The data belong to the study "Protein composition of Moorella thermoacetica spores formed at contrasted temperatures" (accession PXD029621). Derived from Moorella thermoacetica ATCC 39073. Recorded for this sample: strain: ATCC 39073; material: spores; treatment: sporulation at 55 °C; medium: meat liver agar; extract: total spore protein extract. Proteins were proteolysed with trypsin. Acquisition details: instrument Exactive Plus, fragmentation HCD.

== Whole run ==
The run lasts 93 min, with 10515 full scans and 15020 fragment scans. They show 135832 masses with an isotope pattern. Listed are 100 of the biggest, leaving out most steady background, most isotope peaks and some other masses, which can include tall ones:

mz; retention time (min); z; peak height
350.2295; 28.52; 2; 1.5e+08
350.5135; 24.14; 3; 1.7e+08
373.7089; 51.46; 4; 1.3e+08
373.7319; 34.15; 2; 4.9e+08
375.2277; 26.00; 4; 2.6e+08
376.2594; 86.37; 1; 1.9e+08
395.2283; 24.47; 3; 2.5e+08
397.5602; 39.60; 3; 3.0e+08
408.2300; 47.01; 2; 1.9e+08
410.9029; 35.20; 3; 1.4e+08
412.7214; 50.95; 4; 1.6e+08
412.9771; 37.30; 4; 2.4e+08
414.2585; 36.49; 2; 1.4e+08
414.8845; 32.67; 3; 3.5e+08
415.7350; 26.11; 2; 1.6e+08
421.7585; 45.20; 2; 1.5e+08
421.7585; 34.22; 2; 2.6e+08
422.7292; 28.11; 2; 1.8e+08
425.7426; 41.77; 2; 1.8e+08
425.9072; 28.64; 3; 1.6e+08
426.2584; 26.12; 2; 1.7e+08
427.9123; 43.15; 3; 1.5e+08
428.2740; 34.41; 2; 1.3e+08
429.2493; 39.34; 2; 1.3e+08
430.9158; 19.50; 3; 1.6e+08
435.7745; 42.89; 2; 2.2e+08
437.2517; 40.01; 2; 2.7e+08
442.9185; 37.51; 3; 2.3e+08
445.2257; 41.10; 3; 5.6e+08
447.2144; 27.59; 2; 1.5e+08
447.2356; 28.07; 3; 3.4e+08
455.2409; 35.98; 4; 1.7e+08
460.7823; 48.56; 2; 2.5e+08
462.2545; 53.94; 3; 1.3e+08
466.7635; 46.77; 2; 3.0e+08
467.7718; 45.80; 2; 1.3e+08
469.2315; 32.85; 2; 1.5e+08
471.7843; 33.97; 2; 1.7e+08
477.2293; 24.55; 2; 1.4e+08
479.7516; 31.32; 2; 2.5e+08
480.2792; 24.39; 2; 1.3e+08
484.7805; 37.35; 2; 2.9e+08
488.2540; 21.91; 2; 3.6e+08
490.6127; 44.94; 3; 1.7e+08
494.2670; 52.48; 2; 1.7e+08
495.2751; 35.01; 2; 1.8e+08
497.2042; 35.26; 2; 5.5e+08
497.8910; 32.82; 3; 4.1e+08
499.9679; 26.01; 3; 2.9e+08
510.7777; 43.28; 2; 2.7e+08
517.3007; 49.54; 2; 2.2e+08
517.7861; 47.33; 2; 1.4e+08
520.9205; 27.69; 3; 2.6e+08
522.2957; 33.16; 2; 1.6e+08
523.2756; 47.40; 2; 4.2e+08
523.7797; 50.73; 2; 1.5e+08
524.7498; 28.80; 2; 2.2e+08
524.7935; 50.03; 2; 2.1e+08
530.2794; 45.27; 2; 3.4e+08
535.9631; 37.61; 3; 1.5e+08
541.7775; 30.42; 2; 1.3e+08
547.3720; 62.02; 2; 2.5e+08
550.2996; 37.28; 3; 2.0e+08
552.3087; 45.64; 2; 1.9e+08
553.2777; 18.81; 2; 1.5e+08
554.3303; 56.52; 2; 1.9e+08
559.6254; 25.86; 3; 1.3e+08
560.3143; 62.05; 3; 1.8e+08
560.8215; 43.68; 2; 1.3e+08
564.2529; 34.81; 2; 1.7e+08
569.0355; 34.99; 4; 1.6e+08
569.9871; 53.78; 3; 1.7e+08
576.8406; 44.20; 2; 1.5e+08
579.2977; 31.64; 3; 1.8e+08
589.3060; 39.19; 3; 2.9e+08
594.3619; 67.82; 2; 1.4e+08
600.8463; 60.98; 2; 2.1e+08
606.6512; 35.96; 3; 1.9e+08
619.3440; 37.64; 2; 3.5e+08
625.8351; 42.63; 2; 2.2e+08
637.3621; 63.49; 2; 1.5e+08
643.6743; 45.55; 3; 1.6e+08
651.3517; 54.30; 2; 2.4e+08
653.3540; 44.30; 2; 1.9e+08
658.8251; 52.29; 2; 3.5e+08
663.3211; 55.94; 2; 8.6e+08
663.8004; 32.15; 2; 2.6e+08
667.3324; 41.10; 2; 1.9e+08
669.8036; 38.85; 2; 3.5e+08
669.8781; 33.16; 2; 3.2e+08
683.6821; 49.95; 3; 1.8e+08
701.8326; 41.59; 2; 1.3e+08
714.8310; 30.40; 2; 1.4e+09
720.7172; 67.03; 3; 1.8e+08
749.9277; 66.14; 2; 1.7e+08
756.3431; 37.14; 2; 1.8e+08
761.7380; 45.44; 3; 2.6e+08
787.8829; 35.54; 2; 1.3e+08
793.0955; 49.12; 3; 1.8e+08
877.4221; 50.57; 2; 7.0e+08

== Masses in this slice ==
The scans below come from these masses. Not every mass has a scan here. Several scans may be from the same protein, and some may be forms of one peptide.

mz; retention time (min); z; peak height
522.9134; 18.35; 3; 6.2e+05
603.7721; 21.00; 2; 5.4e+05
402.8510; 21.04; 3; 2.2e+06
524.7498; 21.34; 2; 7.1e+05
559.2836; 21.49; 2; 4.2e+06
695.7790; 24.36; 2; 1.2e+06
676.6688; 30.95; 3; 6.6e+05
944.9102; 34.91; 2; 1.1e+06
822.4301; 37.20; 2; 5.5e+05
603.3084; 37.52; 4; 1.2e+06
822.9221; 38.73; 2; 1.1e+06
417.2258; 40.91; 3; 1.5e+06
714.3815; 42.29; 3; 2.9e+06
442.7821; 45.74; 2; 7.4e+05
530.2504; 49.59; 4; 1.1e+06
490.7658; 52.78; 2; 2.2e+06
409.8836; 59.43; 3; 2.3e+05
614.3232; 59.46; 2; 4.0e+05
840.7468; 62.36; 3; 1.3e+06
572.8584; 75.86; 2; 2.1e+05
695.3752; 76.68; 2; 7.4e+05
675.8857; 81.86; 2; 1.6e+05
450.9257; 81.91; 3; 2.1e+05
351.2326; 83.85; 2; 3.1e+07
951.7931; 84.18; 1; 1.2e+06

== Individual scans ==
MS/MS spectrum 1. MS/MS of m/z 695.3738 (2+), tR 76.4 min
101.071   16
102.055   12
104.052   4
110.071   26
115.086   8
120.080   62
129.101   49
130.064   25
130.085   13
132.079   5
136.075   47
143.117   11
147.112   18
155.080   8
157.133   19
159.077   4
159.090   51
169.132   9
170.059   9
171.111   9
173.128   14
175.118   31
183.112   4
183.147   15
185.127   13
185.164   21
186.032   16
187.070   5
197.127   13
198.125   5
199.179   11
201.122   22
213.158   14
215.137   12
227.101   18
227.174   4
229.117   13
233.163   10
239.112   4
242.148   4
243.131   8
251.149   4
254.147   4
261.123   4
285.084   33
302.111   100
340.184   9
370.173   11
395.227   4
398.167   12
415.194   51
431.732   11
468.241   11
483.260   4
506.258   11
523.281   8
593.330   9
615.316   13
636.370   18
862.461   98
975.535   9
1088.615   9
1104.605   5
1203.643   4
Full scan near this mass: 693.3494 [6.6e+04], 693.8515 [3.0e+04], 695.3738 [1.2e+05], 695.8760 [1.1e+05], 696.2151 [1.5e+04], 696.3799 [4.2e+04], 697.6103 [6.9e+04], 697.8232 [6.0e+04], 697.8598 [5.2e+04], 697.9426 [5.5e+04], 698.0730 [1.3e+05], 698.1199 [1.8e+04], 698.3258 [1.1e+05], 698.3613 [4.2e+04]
Fragment matches:
147.112  y1
395.227  y3
523.281  y4
636.370  y5
862.461  y7
431.732  y7(2+)
975.535  y8
1088.615  y9
1203.643  y10
302.111  b2
415.194  b3
129.101  y1-18
130.085  y1-17
506.258  y4-17
593.330  y10-18(2+)
199.179  internal LL-28
201.122  internal DL-28
215.137  internal EI-28
227.101  internal PE
227.174  internal LL
229.117  internal DL
242.148  internal IQ
243.131  internal EI
340.184  internal LPE
468.241  internal PEIQ
101.071  imm. Q
102.055  imm. E
120.080  imm. F
159.090  imm. W
Candidate sequences:
- WDLLPEIQFTK 99%

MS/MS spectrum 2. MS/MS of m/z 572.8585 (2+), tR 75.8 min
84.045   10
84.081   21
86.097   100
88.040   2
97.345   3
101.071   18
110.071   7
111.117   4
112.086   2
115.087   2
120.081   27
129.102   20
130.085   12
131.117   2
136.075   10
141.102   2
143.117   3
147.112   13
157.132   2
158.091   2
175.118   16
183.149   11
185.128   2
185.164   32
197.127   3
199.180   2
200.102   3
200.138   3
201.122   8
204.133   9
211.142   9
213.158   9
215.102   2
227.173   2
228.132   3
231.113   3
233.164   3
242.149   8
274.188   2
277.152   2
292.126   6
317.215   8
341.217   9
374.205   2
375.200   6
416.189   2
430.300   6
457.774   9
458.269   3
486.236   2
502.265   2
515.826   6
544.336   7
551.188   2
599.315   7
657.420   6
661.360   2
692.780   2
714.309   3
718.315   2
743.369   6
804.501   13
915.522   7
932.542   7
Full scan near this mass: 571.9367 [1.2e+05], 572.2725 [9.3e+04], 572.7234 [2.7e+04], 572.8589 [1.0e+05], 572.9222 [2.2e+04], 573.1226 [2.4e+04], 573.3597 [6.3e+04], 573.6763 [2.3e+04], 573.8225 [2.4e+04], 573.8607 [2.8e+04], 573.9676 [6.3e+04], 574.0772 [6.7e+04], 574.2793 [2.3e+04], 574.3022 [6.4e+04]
Fragment matches:
147.112  y1
204.133  y2
317.215  y3
430.300  y4
544.336  y5
657.420  y6
804.501  y7
932.542  y8
213.158  b2
341.217  b3
129.102  y1-18
130.085  y1-17
915.522  y8-17
458.269  y8-17(2+)
185.164  a2
199.180  internal LL-28
200.138  internal LN-28
227.173  internal LL
228.132  internal LN
242.149  internal LQ
375.200  internal FLN
84.045  imm. Q-17
84.081  imm. K-17
86.097  imm. L/I
101.071  imm. Q
120.081  imm. F
Candidate sequences:
- VLQFLNLLGK 99%

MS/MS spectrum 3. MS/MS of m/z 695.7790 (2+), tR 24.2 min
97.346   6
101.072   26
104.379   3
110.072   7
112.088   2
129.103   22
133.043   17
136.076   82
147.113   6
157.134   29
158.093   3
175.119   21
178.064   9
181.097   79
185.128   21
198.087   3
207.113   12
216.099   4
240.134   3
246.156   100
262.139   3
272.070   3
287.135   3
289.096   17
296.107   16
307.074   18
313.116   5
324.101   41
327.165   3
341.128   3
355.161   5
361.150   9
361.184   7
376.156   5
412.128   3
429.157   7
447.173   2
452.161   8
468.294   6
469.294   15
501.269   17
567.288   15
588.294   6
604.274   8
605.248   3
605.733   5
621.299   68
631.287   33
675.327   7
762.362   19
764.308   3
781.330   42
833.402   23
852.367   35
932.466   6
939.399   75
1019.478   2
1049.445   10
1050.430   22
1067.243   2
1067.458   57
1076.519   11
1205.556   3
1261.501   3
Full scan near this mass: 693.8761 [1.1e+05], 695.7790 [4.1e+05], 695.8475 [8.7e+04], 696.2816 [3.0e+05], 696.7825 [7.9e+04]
Fragment matches:
175.119  y1
246.156  y2
361.184  y3
621.299  y5
781.330  y6
852.367  y7
939.399  y8
1067.458  y9
324.101  b2
452.161  b3
158.093  y1-17
604.274  y5-17
764.308  y6-17
1049.445  y9-18
1050.430  y9-17
605.248  y10-18(2+)
605.733  y10-17(2+)
296.107  a2
198.087  internal QS-18
216.099  internal QS
287.135  internal QSA
289.096  internal C[Carbamidomethyl]Q
101.072  imm. Q
112.088  imm. R-17
133.043  imm. C(cam)
136.076  imm. Y
Candidate sequences:
- YC[Carbamidomethyl]QSAC[Carbamidomethyl]PYDAR 99%

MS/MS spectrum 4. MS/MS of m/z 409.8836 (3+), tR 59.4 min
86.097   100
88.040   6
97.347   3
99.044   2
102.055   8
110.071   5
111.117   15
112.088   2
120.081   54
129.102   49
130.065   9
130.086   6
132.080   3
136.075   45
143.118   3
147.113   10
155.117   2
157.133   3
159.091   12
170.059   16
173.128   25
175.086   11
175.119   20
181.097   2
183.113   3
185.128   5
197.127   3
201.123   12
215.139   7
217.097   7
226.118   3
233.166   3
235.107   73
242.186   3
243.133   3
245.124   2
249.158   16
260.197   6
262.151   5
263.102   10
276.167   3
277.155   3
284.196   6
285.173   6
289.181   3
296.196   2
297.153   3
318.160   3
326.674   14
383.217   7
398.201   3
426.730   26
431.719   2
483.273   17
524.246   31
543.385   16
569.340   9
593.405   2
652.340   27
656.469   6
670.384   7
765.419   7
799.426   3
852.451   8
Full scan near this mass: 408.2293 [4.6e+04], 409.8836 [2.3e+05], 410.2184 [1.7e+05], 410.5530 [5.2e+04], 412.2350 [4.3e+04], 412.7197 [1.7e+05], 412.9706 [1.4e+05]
Fragment matches:
175.119  y1
262.151  y2
524.246  y4
652.340  y5
326.674  y5(2+)
765.419  y6
383.217  y6(2+)
852.451  y7
426.730  y7(2+)
483.273  y8(2+)
263.102  b2
245.124  y2-17
318.160  y5-17(2+)
88.040  a1
235.107  a2
173.128  internal LS-28
183.113  internal LS-18
201.123  internal LS
242.186  internal LK
86.097  imm. L/I
112.088  imm. R-17
120.081  imm. F
Candidate sequences:
- DFLSLKDFSR 99%

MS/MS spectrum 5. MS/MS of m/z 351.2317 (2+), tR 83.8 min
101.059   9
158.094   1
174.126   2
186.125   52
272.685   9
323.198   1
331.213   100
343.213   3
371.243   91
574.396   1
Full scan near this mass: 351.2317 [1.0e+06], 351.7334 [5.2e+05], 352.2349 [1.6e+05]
Fragment matches: -
Candidate sequences: none found

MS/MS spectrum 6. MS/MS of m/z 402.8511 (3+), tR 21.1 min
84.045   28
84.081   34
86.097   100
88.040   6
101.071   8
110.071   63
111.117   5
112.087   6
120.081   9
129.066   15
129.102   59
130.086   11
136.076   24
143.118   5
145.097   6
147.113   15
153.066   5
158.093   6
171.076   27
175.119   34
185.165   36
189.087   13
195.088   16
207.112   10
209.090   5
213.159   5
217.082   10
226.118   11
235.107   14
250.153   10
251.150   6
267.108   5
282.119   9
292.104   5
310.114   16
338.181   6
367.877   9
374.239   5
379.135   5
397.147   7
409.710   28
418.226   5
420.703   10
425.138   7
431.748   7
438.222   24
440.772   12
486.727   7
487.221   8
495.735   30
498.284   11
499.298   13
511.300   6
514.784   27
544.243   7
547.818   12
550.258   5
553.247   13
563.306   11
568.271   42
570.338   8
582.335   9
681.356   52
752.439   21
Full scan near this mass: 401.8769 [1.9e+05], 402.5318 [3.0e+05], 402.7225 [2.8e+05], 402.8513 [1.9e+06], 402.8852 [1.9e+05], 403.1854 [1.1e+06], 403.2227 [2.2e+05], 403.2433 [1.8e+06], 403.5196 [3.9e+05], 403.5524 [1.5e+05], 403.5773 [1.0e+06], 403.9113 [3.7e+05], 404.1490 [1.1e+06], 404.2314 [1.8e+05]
Fragment matches:
175.119  y1
338.181  y2
568.271  y4
681.356  y5
409.710  y6(2+)
438.222  y7(2+)
495.735  y8(2+)
553.247  y9(2+)
217.082  b2
158.093  y1-17
550.258  y4-18
486.727  y8-18(2+)
487.221  y8-17(2+)
544.243  y9-18(2+)
189.087  a2
195.088  internal GH
251.150  internal HL
310.114  internal DGH
425.138  internal DDGH
84.045  imm. E-18
86.097  imm. L/I
88.040  imm. D
110.071  imm. H
112.087  imm. R-17
136.076  imm. Y
Candidate sequences:
- TDDGHLETYR 99%
Probable co-eluting peptide: LVDKGLAHNIK, 3+, precursor 403.24. Ions: y1 147.113, b2 213.159, y3 374.239, y4 511.300, y5 582.335, y7 752.439

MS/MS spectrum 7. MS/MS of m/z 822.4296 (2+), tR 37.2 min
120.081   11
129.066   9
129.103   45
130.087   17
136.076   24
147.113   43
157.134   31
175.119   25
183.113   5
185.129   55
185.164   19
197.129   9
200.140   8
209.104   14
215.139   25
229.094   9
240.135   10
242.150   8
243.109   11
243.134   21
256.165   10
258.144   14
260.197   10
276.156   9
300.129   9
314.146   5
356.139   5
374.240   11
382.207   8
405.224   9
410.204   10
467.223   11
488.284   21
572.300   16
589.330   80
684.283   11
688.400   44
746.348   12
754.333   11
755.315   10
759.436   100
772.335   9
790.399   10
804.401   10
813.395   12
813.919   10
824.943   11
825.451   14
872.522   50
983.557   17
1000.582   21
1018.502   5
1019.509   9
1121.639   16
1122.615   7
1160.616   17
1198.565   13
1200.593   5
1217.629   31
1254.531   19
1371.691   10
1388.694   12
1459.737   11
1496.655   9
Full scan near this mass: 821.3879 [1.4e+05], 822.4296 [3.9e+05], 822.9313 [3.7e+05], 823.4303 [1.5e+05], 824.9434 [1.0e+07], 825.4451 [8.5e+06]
Fragment matches:
147.113  y1
260.197  y2
374.240  y3
488.284  y4
589.330  y5
688.400  y6
759.436  y7
872.522  y8
1000.582  y9
1160.616  y10
1217.629  y11
1388.694  y13
1459.737  y14
185.129  b2
256.165  b3
772.335  b8
129.103  y1-18
130.087  y1-17
572.300  y5-17
983.557  y9-17
1200.593  y11-17
410.204  b5-17
467.223  b6-17
754.333  b8-18
755.315  b8-17
157.134  a2
813.919  prec-17(2+)
129.066  internal AG
229.094  internal NN
242.150  internal QI
243.109  internal AGN
300.129  internal AGNG
314.146  internal AAGN
Candidate sequences:
- IAAGNGC[Carbamidomethyl]QIAVTNNIK 99%
Probable co-eluting peptide: FTRPEDSYEELEK, 2+, precursor 821.88. Ions: y2 276.156, b3 405.224, b6 746.348, b10 1254.531, b12 1496.655

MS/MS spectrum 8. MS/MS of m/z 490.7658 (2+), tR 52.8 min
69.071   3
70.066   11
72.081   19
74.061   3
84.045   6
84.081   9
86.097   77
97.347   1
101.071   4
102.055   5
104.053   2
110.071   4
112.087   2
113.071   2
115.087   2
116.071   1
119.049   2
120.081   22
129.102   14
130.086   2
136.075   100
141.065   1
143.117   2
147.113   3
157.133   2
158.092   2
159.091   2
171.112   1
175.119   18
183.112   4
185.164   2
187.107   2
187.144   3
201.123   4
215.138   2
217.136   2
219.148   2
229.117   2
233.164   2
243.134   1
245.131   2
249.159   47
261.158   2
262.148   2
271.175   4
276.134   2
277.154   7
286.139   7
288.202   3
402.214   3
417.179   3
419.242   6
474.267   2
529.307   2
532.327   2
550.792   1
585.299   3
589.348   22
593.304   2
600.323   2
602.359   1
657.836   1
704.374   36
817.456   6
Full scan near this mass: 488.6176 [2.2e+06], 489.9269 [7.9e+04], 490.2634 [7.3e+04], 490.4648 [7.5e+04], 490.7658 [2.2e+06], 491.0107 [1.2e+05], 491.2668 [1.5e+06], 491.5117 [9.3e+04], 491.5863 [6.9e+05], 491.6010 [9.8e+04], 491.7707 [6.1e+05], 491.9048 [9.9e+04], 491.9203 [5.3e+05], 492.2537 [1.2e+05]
Fragment matches:
175.119  y1
288.202  y2
419.242  y3
532.327  y4
589.348  y5
704.374  y6
817.456  y7
277.154  b2
158.092  y1-17
271.175  y2-17
402.214  y3-17
249.159  a2
143.117  internal GI-28
171.112  internal GI
201.123  internal LD-28
217.136  internal IM-28
229.117  internal LD
245.131  internal IM
286.139  internal LDG
417.179  internal DGIM
86.097  imm. L/I
104.053  imm. M
112.087  imm. R-17
136.075  imm. Y
Candidate sequences:
- YLDGIMIR 99%

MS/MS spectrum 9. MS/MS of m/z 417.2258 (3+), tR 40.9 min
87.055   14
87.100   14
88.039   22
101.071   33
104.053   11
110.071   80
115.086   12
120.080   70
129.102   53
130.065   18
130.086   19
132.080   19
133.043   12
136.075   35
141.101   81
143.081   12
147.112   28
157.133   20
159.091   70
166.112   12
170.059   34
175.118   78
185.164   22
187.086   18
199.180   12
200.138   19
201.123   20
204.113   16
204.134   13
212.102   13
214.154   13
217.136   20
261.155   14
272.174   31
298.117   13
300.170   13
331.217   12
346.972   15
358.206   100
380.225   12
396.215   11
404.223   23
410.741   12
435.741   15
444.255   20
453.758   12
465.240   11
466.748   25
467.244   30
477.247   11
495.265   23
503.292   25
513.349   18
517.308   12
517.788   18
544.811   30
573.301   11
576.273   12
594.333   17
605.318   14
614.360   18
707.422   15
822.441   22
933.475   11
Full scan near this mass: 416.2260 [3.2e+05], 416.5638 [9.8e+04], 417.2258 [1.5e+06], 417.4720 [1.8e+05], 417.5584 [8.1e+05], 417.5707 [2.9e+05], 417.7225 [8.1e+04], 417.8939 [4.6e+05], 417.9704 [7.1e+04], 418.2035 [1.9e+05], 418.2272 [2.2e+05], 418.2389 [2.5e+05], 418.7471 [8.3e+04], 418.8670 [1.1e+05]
Fragment matches:
147.112  y1
204.134  y2
261.155  y3
358.206  y4
495.265  y5
594.333  y6
707.422  y7
822.441  y8
300.170  b2
129.102  y1-18
130.086  y1-17
933.475  y9-17
466.748  y9-18(2+)
467.244  y9-17(2+)
272.174  a2
212.102  internal PGG
465.240  internal DIVH
88.039  imm. D
101.071  imm. Q
110.071  imm. H
159.091  imm. W
Candidate sequences:
- IWQDIVHPGGK 99%

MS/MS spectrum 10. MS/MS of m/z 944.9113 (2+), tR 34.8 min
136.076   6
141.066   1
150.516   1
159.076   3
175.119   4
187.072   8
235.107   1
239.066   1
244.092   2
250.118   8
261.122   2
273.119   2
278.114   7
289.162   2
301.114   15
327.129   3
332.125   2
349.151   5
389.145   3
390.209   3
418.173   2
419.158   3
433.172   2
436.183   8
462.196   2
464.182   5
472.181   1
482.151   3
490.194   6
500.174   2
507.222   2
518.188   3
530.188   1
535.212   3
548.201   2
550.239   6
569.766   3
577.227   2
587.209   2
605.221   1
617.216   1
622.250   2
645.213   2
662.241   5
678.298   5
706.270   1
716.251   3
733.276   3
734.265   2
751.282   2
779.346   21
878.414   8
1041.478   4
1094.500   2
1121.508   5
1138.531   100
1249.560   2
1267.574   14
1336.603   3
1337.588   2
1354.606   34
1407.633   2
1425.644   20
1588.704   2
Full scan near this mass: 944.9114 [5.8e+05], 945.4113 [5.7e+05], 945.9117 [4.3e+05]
Fragment matches:
175.119  y1
289.162  y2
390.209  y3
550.239  y4
678.298  y5
779.346  y6
878.414  y7
1041.478  y8
1138.531  y9
569.766  y9(2+)
1267.574  y10
1354.606  y11
1425.644  y12
1588.704  y13
187.072  b2
301.114  b3
464.182  b4
535.212  b5
622.250  b6
751.282  b7
1121.508  y9-17
1249.560  y10-18
1336.603  y11-18
1337.588  y11-17
1407.633  y12-18
518.188  b5-17
605.221  b6-17
733.276  b7-18
734.265  b7-17
159.076  a2
273.119  a3
436.183  a4
507.222  a5
235.107  internal YA
244.092  internal EN
250.118  internal NY-28
261.122  internal PY
278.114  internal NY
349.151  internal NYA
136.076  imm. Y
Candidate sequences:
- GENYASEPYVTQC[Carbamidomethyl]TNR 99%

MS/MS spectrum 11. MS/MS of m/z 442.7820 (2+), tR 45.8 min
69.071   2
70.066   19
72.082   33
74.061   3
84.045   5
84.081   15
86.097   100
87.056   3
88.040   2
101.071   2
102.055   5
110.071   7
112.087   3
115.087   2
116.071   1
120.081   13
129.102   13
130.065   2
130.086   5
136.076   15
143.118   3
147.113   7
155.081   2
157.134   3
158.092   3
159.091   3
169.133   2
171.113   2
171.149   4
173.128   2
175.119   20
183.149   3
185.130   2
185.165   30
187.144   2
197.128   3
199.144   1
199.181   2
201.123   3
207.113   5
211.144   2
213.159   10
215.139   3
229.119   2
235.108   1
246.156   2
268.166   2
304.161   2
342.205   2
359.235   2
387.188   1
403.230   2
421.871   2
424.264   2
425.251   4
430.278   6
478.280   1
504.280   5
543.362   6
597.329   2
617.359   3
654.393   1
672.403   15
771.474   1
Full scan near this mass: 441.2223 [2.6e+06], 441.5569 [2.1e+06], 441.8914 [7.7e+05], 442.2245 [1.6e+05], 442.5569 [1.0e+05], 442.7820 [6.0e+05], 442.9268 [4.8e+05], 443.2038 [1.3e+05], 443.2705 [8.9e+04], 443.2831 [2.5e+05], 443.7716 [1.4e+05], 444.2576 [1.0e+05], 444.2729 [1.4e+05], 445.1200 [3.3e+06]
Fragment matches:
175.119  y1
246.156  y2
430.278  y4
543.362  y5
672.403  y6
771.474  y7
213.159  b2
342.205  b3
158.092  y1-17
654.393  y6-18
185.165  a2
157.134  internal IA-28
185.130  internal IA
201.123  internal VE-28
229.119  internal VE
72.082  imm. V
84.045  imm. E-18
86.097  imm. L/I
102.055  imm. E
112.087  imm. R-17
Candidate sequences:
- LVEIALAR 99%

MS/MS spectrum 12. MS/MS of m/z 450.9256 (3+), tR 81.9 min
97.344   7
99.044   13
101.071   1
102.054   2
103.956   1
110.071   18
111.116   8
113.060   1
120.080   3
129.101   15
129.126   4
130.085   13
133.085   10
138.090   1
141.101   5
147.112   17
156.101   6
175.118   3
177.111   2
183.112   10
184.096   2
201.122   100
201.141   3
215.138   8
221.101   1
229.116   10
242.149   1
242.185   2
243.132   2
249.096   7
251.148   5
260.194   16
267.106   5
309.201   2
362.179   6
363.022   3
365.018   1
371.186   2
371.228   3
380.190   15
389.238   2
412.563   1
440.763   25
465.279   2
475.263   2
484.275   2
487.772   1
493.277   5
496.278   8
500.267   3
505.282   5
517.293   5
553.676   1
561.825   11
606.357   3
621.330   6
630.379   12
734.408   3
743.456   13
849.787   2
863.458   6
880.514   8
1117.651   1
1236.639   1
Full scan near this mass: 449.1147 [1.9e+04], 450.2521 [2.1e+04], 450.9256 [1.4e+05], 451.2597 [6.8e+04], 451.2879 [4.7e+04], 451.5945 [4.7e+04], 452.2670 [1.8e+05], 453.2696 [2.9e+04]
Fragment matches:
147.112  y1
260.194  y2
389.238  y3
517.293  y4
630.379  y5
743.456  y6
880.514  y7
440.763  y7(2+)
505.282  y8(2+)
561.825  y9(2+)
229.116  b2
129.101  y1-18
130.085  y1-17
242.185  y2-18
371.228  y3-18
500.267  y4-17
496.278  y8-18(2+)
201.122  a2
215.138  internal LE-28
242.149  internal LQ
243.132  internal LE
249.096  internal EH-18
251.148  internal HL
267.106  internal EH
362.179  internal LEH-18
371.186  internal LQE
380.190  internal LEH
484.275  internal LLQE
101.071  imm. Q
102.054  imm. E
110.071  imm. H
Candidate sequences:
- DLLEHLLQEIK 99%

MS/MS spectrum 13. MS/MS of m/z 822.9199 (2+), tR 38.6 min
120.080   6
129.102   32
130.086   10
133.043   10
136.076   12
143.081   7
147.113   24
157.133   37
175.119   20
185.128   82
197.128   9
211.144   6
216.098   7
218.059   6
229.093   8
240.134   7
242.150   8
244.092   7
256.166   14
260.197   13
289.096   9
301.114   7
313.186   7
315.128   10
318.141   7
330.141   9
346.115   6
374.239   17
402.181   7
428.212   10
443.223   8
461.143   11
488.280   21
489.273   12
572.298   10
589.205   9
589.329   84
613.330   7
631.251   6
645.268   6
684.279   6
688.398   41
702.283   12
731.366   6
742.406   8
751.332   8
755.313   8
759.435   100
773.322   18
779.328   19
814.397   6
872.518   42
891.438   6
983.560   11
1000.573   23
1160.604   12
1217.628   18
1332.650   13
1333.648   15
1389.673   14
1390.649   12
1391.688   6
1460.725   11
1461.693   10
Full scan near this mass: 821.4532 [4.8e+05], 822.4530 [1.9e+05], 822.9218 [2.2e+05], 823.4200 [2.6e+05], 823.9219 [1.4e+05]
Relative to scan 7, this peptide measures about 0.98 Da heavier. The peaks in common include scan 7's y4, y5, y6, y7, y8, y9, y10 and y11. Moved by the same mass: scan 7's b8 to 773.322, y13 to 1389.673, y14 to 1460.725.
Fragment matches:
147.113  y1
260.197  y2
374.239  y3
488.280  y4
589.329  y5
688.398  y6
759.435  y7
872.518  y8
1000.573  y9
1160.604  y10
1217.628  y11
1332.650  y12
1389.673  y13
1460.725  y14
185.128  b2
256.166  b3
313.186  b4
428.212  b5
645.268  b7
773.322  b8
129.102  y1-18
130.086  y1-17
572.298  y5-17
742.406  y7-17
983.560  y9-17
755.313  b8-18
157.133  a2
814.397  prec-17(2+)
143.081  internal AA
216.098  internal TN
218.059  internal GC[Carbamidomethyl]
229.093  internal NN
242.150  internal QI
244.092  internal AGN[Deamidated]
289.096  internal C[Carbamidomethyl]Q
301.114  internal AGN[Deamidated]G
315.128  internal AAGN[Deamidated]
330.141  internal TNN
346.115  internal GC[Carbamidomethyl]Q
402.181  internal C[Carbamidomethyl]QI
443.223  internal TNNI
461.143  internal N[Deamidated]GC[Carbamidomethyl]Q
133.043  imm. C(cam)
1333.648  y12 iso1
Candidate sequences:
- IAAGN[Deamidated]GC[Carbamidomethyl]QIAVTNNIK 99%

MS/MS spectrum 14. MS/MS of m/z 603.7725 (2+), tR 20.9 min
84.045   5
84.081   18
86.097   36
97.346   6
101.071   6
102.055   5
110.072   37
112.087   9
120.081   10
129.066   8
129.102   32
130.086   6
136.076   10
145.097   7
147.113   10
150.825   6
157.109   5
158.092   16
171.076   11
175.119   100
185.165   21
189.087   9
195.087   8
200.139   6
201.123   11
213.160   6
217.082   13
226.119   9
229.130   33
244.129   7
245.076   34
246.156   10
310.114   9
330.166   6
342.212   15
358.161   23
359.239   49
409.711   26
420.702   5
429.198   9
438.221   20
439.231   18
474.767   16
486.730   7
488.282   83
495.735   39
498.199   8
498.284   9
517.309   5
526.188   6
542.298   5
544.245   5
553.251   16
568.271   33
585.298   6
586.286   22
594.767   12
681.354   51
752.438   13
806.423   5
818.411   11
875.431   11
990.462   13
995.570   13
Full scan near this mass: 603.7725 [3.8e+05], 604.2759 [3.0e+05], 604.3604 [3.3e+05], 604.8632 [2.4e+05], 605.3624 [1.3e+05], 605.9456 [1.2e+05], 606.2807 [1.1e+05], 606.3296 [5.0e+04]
The same neutral mass as scan 6, in a different charge state and at about the same time. The peaks in common include that scan's b2, y1, y4, y5, y6(2+), y7(2+), y8(2+) and y9(2+).
Fragment matches:
175.119  y1
439.231  y3
568.271  y4
681.354  y5
818.411  y6
409.711  y6(2+)
875.431  y7
438.221  y7(2+)
990.462  y8
495.735  y8(2+)
553.251  y9(2+)
217.082  b2
526.188  b5
157.109  y1-18
158.092  y1-17
486.730  y8-18(2+)
544.245  y9-18(2+)
189.087  a2
594.767  prec-18(2+)
195.087  internal GH
310.114  internal DGH
84.045  imm. E-18
86.097  imm. L/I
102.055  imm. E
110.072  imm. H
112.087  imm. R-17
136.076  imm. Y
Candidate sequences:
- TDDGHLETYR 99%

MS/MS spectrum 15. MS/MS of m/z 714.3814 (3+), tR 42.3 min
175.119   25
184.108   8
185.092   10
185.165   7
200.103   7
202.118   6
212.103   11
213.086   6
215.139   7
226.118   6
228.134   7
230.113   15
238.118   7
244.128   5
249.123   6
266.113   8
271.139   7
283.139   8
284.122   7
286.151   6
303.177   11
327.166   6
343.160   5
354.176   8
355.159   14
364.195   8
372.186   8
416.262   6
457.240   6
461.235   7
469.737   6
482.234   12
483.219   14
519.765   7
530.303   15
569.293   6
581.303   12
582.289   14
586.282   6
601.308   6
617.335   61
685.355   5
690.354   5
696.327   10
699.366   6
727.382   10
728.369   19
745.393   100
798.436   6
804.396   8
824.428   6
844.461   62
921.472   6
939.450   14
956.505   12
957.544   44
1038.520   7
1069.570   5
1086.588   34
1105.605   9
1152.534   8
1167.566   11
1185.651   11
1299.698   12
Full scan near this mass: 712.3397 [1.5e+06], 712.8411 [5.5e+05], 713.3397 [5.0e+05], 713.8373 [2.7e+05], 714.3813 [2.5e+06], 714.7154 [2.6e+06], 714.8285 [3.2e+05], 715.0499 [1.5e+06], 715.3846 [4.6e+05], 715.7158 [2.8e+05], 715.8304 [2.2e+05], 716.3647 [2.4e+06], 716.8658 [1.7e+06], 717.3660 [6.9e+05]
Fragment matches:
175.119  y1
303.177  y2
416.262  y3
530.303  y4
617.335  y5
745.393  y6
844.461  y7
957.544  y8
1086.588  y9
1185.651  y10
1299.698  y11
956.505  y17(2+)
230.113  b2
372.186  b4
286.151  y2-17
727.382  y6-18
728.369  y6-17
364.195  y6-18(2+)
1069.570  y9-17
212.103  b2-18
213.086  b2-17
283.139  b3-18
284.122  b3-17
354.176  b4-18
355.159  b4-17
482.234  b5-18
483.219  b5-17
581.303  b6-18
582.289  b6-17
696.327  b7-18
824.428  b8-18
939.450  b9-17
469.737  b9-18(2+)
1038.520  b10-17
519.765  b10-17(2+)
1167.566  b11-17
690.354  b13-17(2+)
202.118  a2
200.103  internal AQ
228.134  internal QV
244.128  internal DK
271.139  internal AAQ
343.160  internal QVD
457.240  internal VDKN
Candidate sequences:
- QTAAQVDKNVELVQSNIQR 65%
- QTAAQVDKNVELVQSNLQR 35%
Leucine and isoleucine cannot be told apart here.

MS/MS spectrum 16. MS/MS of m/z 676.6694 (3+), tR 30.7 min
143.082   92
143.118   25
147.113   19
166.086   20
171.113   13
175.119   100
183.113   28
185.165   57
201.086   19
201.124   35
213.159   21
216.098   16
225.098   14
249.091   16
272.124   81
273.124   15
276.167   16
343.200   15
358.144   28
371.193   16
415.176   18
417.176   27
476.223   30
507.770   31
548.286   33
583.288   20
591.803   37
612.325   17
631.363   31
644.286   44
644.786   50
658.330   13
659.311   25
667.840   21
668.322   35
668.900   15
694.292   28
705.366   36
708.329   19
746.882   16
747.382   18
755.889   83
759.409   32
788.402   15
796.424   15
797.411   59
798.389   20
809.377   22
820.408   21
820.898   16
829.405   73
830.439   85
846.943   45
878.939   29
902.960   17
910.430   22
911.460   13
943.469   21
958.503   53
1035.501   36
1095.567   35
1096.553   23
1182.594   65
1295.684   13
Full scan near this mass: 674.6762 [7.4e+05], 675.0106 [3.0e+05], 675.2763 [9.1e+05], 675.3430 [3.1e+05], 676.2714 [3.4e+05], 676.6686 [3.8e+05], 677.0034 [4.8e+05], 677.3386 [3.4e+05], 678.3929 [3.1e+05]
Fragment matches:
175.119  y1
276.167  y2
759.409  y6
958.503  y8
1095.567  y9
548.286  y9(2+)
1182.594  y10
591.803  y10(2+)
1295.684  y11
705.366  y12(2+)
755.889  y13(2+)
829.405  y14(2+)
878.939  y15(2+)
943.469  y16(2+)
143.082  b2
272.124  b3
371.193  b4
583.288  y10-17(2+)
746.882  y13-18(2+)
747.382  y13-17(2+)
797.411  y14-64(2+)
820.408  y14-18(2+)
820.898  y14-17(2+)
846.943  y15-64(2+)
911.460  y16-64(2+)
343.200  a4
183.113  internal IS-18
201.086  internal AE
201.124  internal IS
216.098  internal TN
225.098  internal SH
249.091  internal M[Oxidation]T
Candidate sequences:
- AAEVM[Oxidation]TNISHQAQNQLTR 99%

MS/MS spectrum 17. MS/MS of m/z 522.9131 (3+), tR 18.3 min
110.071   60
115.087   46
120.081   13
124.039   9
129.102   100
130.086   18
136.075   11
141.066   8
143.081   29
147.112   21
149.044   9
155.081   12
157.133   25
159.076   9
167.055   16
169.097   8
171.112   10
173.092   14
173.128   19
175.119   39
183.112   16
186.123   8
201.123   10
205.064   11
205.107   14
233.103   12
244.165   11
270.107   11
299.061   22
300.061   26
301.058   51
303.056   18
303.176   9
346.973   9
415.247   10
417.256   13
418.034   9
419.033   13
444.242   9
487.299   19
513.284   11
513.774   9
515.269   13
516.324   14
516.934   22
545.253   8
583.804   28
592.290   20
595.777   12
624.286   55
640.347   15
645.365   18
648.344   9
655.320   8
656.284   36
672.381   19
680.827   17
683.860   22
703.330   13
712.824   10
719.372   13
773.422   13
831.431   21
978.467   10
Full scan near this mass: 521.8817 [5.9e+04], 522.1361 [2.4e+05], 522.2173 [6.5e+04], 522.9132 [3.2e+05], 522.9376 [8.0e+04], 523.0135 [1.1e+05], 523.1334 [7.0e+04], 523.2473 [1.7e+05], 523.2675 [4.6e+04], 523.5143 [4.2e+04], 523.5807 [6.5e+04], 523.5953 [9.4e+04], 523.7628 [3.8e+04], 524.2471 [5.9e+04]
Fragment matches:
147.112  y1
417.256  y3
516.324  y4
645.365  y5
831.431  y7
978.467  y8
656.284  y11(2+)
712.824  y12(2+)
143.081  b2
129.102  y1-18
130.086  y1-17
545.253  y9-18(2+)
624.286  y11-64(2+)
680.827  y12-64(2+)
115.087  a2
Candidate sequences:
- AALGM[Oxidation]EM[Oxidation]GEEVNRK 99%

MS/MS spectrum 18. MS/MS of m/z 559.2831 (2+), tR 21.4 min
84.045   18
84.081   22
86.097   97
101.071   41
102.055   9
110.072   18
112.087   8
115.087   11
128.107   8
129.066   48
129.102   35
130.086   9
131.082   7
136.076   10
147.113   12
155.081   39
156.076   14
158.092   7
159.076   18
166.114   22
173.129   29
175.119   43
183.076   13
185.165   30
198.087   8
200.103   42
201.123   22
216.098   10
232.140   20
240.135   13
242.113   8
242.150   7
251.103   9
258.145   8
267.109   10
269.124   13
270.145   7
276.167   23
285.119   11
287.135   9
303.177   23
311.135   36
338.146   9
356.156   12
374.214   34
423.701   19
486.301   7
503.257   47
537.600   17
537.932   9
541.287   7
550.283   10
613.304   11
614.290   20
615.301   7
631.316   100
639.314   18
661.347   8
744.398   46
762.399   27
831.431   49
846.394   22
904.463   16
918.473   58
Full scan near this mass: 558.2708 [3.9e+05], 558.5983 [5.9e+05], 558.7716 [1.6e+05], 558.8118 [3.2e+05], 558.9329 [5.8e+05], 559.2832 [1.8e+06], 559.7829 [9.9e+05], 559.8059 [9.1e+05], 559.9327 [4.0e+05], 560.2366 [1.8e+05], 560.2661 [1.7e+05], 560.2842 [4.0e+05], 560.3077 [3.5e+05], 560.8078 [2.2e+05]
Fragment matches:
175.119  y1
232.140  y2
303.177  y3
374.214  y4
503.257  y5
631.316  y6
744.398  y7
831.431  y8
129.066  b2
200.103  b3
287.135  b4
158.092  y1-17
613.304  y6-18
614.290  y6-17
269.124  b4-18
356.156  b5-18
101.071  a2
550.283  prec-18(2+)
131.082  internal AS-28
159.076  internal AS
173.129  internal SI-28
198.087  internal GAS-18
201.123  internal SI
216.098  internal GAS
242.150  internal IQ
84.045  imm. E-18
86.097  imm. L/I
102.055  imm. E
112.087  imm. R-17
Candidate sequences:
- AGASSIQEAAGR 99%

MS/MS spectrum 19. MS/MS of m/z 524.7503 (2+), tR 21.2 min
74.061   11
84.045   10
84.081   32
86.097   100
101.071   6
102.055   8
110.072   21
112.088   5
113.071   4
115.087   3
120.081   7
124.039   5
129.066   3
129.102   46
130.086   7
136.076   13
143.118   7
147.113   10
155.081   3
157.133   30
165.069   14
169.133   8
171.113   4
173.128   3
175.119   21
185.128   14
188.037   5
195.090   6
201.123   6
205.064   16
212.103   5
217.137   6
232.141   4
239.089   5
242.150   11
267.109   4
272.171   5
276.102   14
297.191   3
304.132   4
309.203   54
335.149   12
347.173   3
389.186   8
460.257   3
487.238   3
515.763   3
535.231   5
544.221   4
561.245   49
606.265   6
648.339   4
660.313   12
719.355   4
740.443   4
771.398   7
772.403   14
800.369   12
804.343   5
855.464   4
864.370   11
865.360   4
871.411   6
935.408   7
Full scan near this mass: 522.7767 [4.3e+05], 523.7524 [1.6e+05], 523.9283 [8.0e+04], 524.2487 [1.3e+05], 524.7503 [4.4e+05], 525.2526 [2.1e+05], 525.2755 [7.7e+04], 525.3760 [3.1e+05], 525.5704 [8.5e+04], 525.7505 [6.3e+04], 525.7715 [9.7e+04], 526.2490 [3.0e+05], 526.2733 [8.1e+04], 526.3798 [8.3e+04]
Fragment matches:
175.119  y1
335.149  y2
561.245  y4
660.313  y5
864.370  y7
935.408  y8
185.128  b2
242.150  b3
389.186  b4
544.221  y4-17
800.369  y7-64
871.411  y8-64
157.133  a2
276.102  internal AGM[Oxidation]
304.132  internal GM[Oxidation]V
84.045  imm. E-18
86.097  imm. L/I
102.055  imm. E
112.088  imm. R-17
Candidate sequences:
- IAGM[Oxidation]VPEC[Carbamidomethyl]R 99%

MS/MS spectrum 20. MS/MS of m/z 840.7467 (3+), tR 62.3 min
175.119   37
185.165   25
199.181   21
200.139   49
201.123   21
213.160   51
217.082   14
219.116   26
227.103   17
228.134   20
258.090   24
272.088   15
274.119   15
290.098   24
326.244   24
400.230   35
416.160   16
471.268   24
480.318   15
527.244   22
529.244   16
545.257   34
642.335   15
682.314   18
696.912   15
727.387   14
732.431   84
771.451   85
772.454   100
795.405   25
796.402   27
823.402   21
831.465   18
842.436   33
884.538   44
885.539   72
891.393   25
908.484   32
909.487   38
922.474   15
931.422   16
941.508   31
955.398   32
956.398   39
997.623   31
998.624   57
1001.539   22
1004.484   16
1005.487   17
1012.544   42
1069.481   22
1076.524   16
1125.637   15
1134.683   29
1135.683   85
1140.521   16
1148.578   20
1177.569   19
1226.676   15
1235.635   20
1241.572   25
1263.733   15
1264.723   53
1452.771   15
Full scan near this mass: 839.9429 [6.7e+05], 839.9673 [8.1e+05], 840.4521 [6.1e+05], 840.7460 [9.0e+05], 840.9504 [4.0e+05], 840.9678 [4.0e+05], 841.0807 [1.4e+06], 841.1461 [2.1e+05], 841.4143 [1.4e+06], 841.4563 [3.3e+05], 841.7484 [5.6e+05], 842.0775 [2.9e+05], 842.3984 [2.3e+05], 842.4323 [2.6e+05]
Fragment matches: -
Candidate sequences: none found
A peptide near this m/z would explain some peaks: TDAKEHLLPLLSWR, 2+, precursor 839.97. Ions: y1 175.119, b2 217.082, b5 545.257, b6 682.314, y6 771.451, b7 795.405, y7 884.538, b8 908.484, y8 997.623, y9 1134.683

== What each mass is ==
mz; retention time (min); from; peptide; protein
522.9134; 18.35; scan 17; AALGM[Oxidation]EM[Oxidation]GEEVNRK; Methyl-accepting chemotaxis sensory transducer (Q2RGW4)
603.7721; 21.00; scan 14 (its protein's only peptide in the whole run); TDDGHLETYR; rpoB (rests on one peptide)
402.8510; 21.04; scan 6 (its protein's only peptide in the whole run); TDDGHLETYR; rpoB (rests on one peptide)
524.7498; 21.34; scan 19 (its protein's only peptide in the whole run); IAGM[Oxidation]VPEC[Carbamidomethyl]R; ABC transporter related protein (Q2RGT4) (rests on one peptide)
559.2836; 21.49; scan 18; AGASSIQEAAGR; Methyl-accepting chemotaxis sensory transducer (Q2RGW4)
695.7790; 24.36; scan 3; YC[Carbamidomethyl]QSAC[Carbamidomethyl]PYDAR; 4Fe-4S ferredoxin, iron-sulfur binding protein (Q2RLA7)
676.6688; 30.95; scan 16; AAEVM[Oxidation]TNISHQAQNQLTR; Methyl-accepting chemotaxis sensory transducer (Q2RGW4)
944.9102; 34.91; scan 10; GENYASEPYVTQC[Carbamidomethyl]TNR; Methyl-accepting chemotaxis sensory transducer (Q2RGW4)
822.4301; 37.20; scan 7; IAAGNGC[Carbamidomethyl]QIAVTNNIK; Ornithine carbamoyltransferase (Q2RG66)
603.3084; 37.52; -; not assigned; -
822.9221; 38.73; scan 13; IAAGN[Deamidated]GC[Carbamidomethyl]QIAVTNNIK; Ornithine carbamoyltransferase (Q2RG66)
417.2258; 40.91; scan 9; IWQDIVHPGGK; 4Fe-4S ferredoxin, iron-sulfur binding protein (Q2RLA7)
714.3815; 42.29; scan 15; QTAAQVDKNVELVQSNIQR (I or L uncertain); Methyl-accepting chemotaxis sensory transducer (Q2RGW4)
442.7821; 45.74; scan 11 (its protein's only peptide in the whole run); LVEIALAR; pckA1 (rests on one peptide)
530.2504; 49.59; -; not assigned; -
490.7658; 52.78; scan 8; YLDGIMIR; Ornithine carbamoyltransferase (Q2RG66)
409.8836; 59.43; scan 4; DFLSLKDFSR; Ornithine carbamoyltransferase (Q2RG66)
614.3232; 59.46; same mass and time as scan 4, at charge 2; DFLSLKDFSR; Ornithine carbamoyltransferase (Q2RG66)
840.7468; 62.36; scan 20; not assigned; -
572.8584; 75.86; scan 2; VLQFLNLLGK; Methyl-accepting chemotaxis sensory transducer (Q2RGW4)
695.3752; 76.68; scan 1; WDLLPEIQFTK; 4Fe-4S ferredoxin, iron-sulfur binding protein (Q2RLA7)
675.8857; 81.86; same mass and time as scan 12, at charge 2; DLLEHLLQEIK; Methyl-accepting chemotaxis sensory transducer (Q2RGW4)
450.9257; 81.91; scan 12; DLLEHLLQEIK; Methyl-accepting chemotaxis sensory transducer (Q2RGW4)
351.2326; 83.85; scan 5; not assigned; -
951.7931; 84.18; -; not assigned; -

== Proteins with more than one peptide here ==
- Scans 1, 3 and 9: 3 peptides of 4Fe-4S ferredoxin, iron-sulfur binding protein (Moth_0451, Q2RLA7). These scans cover residues 27-37, 95-105 and 195-205 of its 231 residues.
- Scans 2, 10, 12, 15, 16, 17 and 18: 7 peptides of Methyl-accepting chemotaxis sensory transducer (Moth_2029, Q2RGW4). These scans cover residues 73-82, 186-199, 205-227, 307-325, 343-360 and 508-523 of its 552 residues.
- Scans 4, 7, 8 and 13: 3 peptides of Ornithine carbamoyltransferase (Moth_2286, Q2RG66). These scans cover residues 12-21, 104-111 and 206-221 of its 314 residues.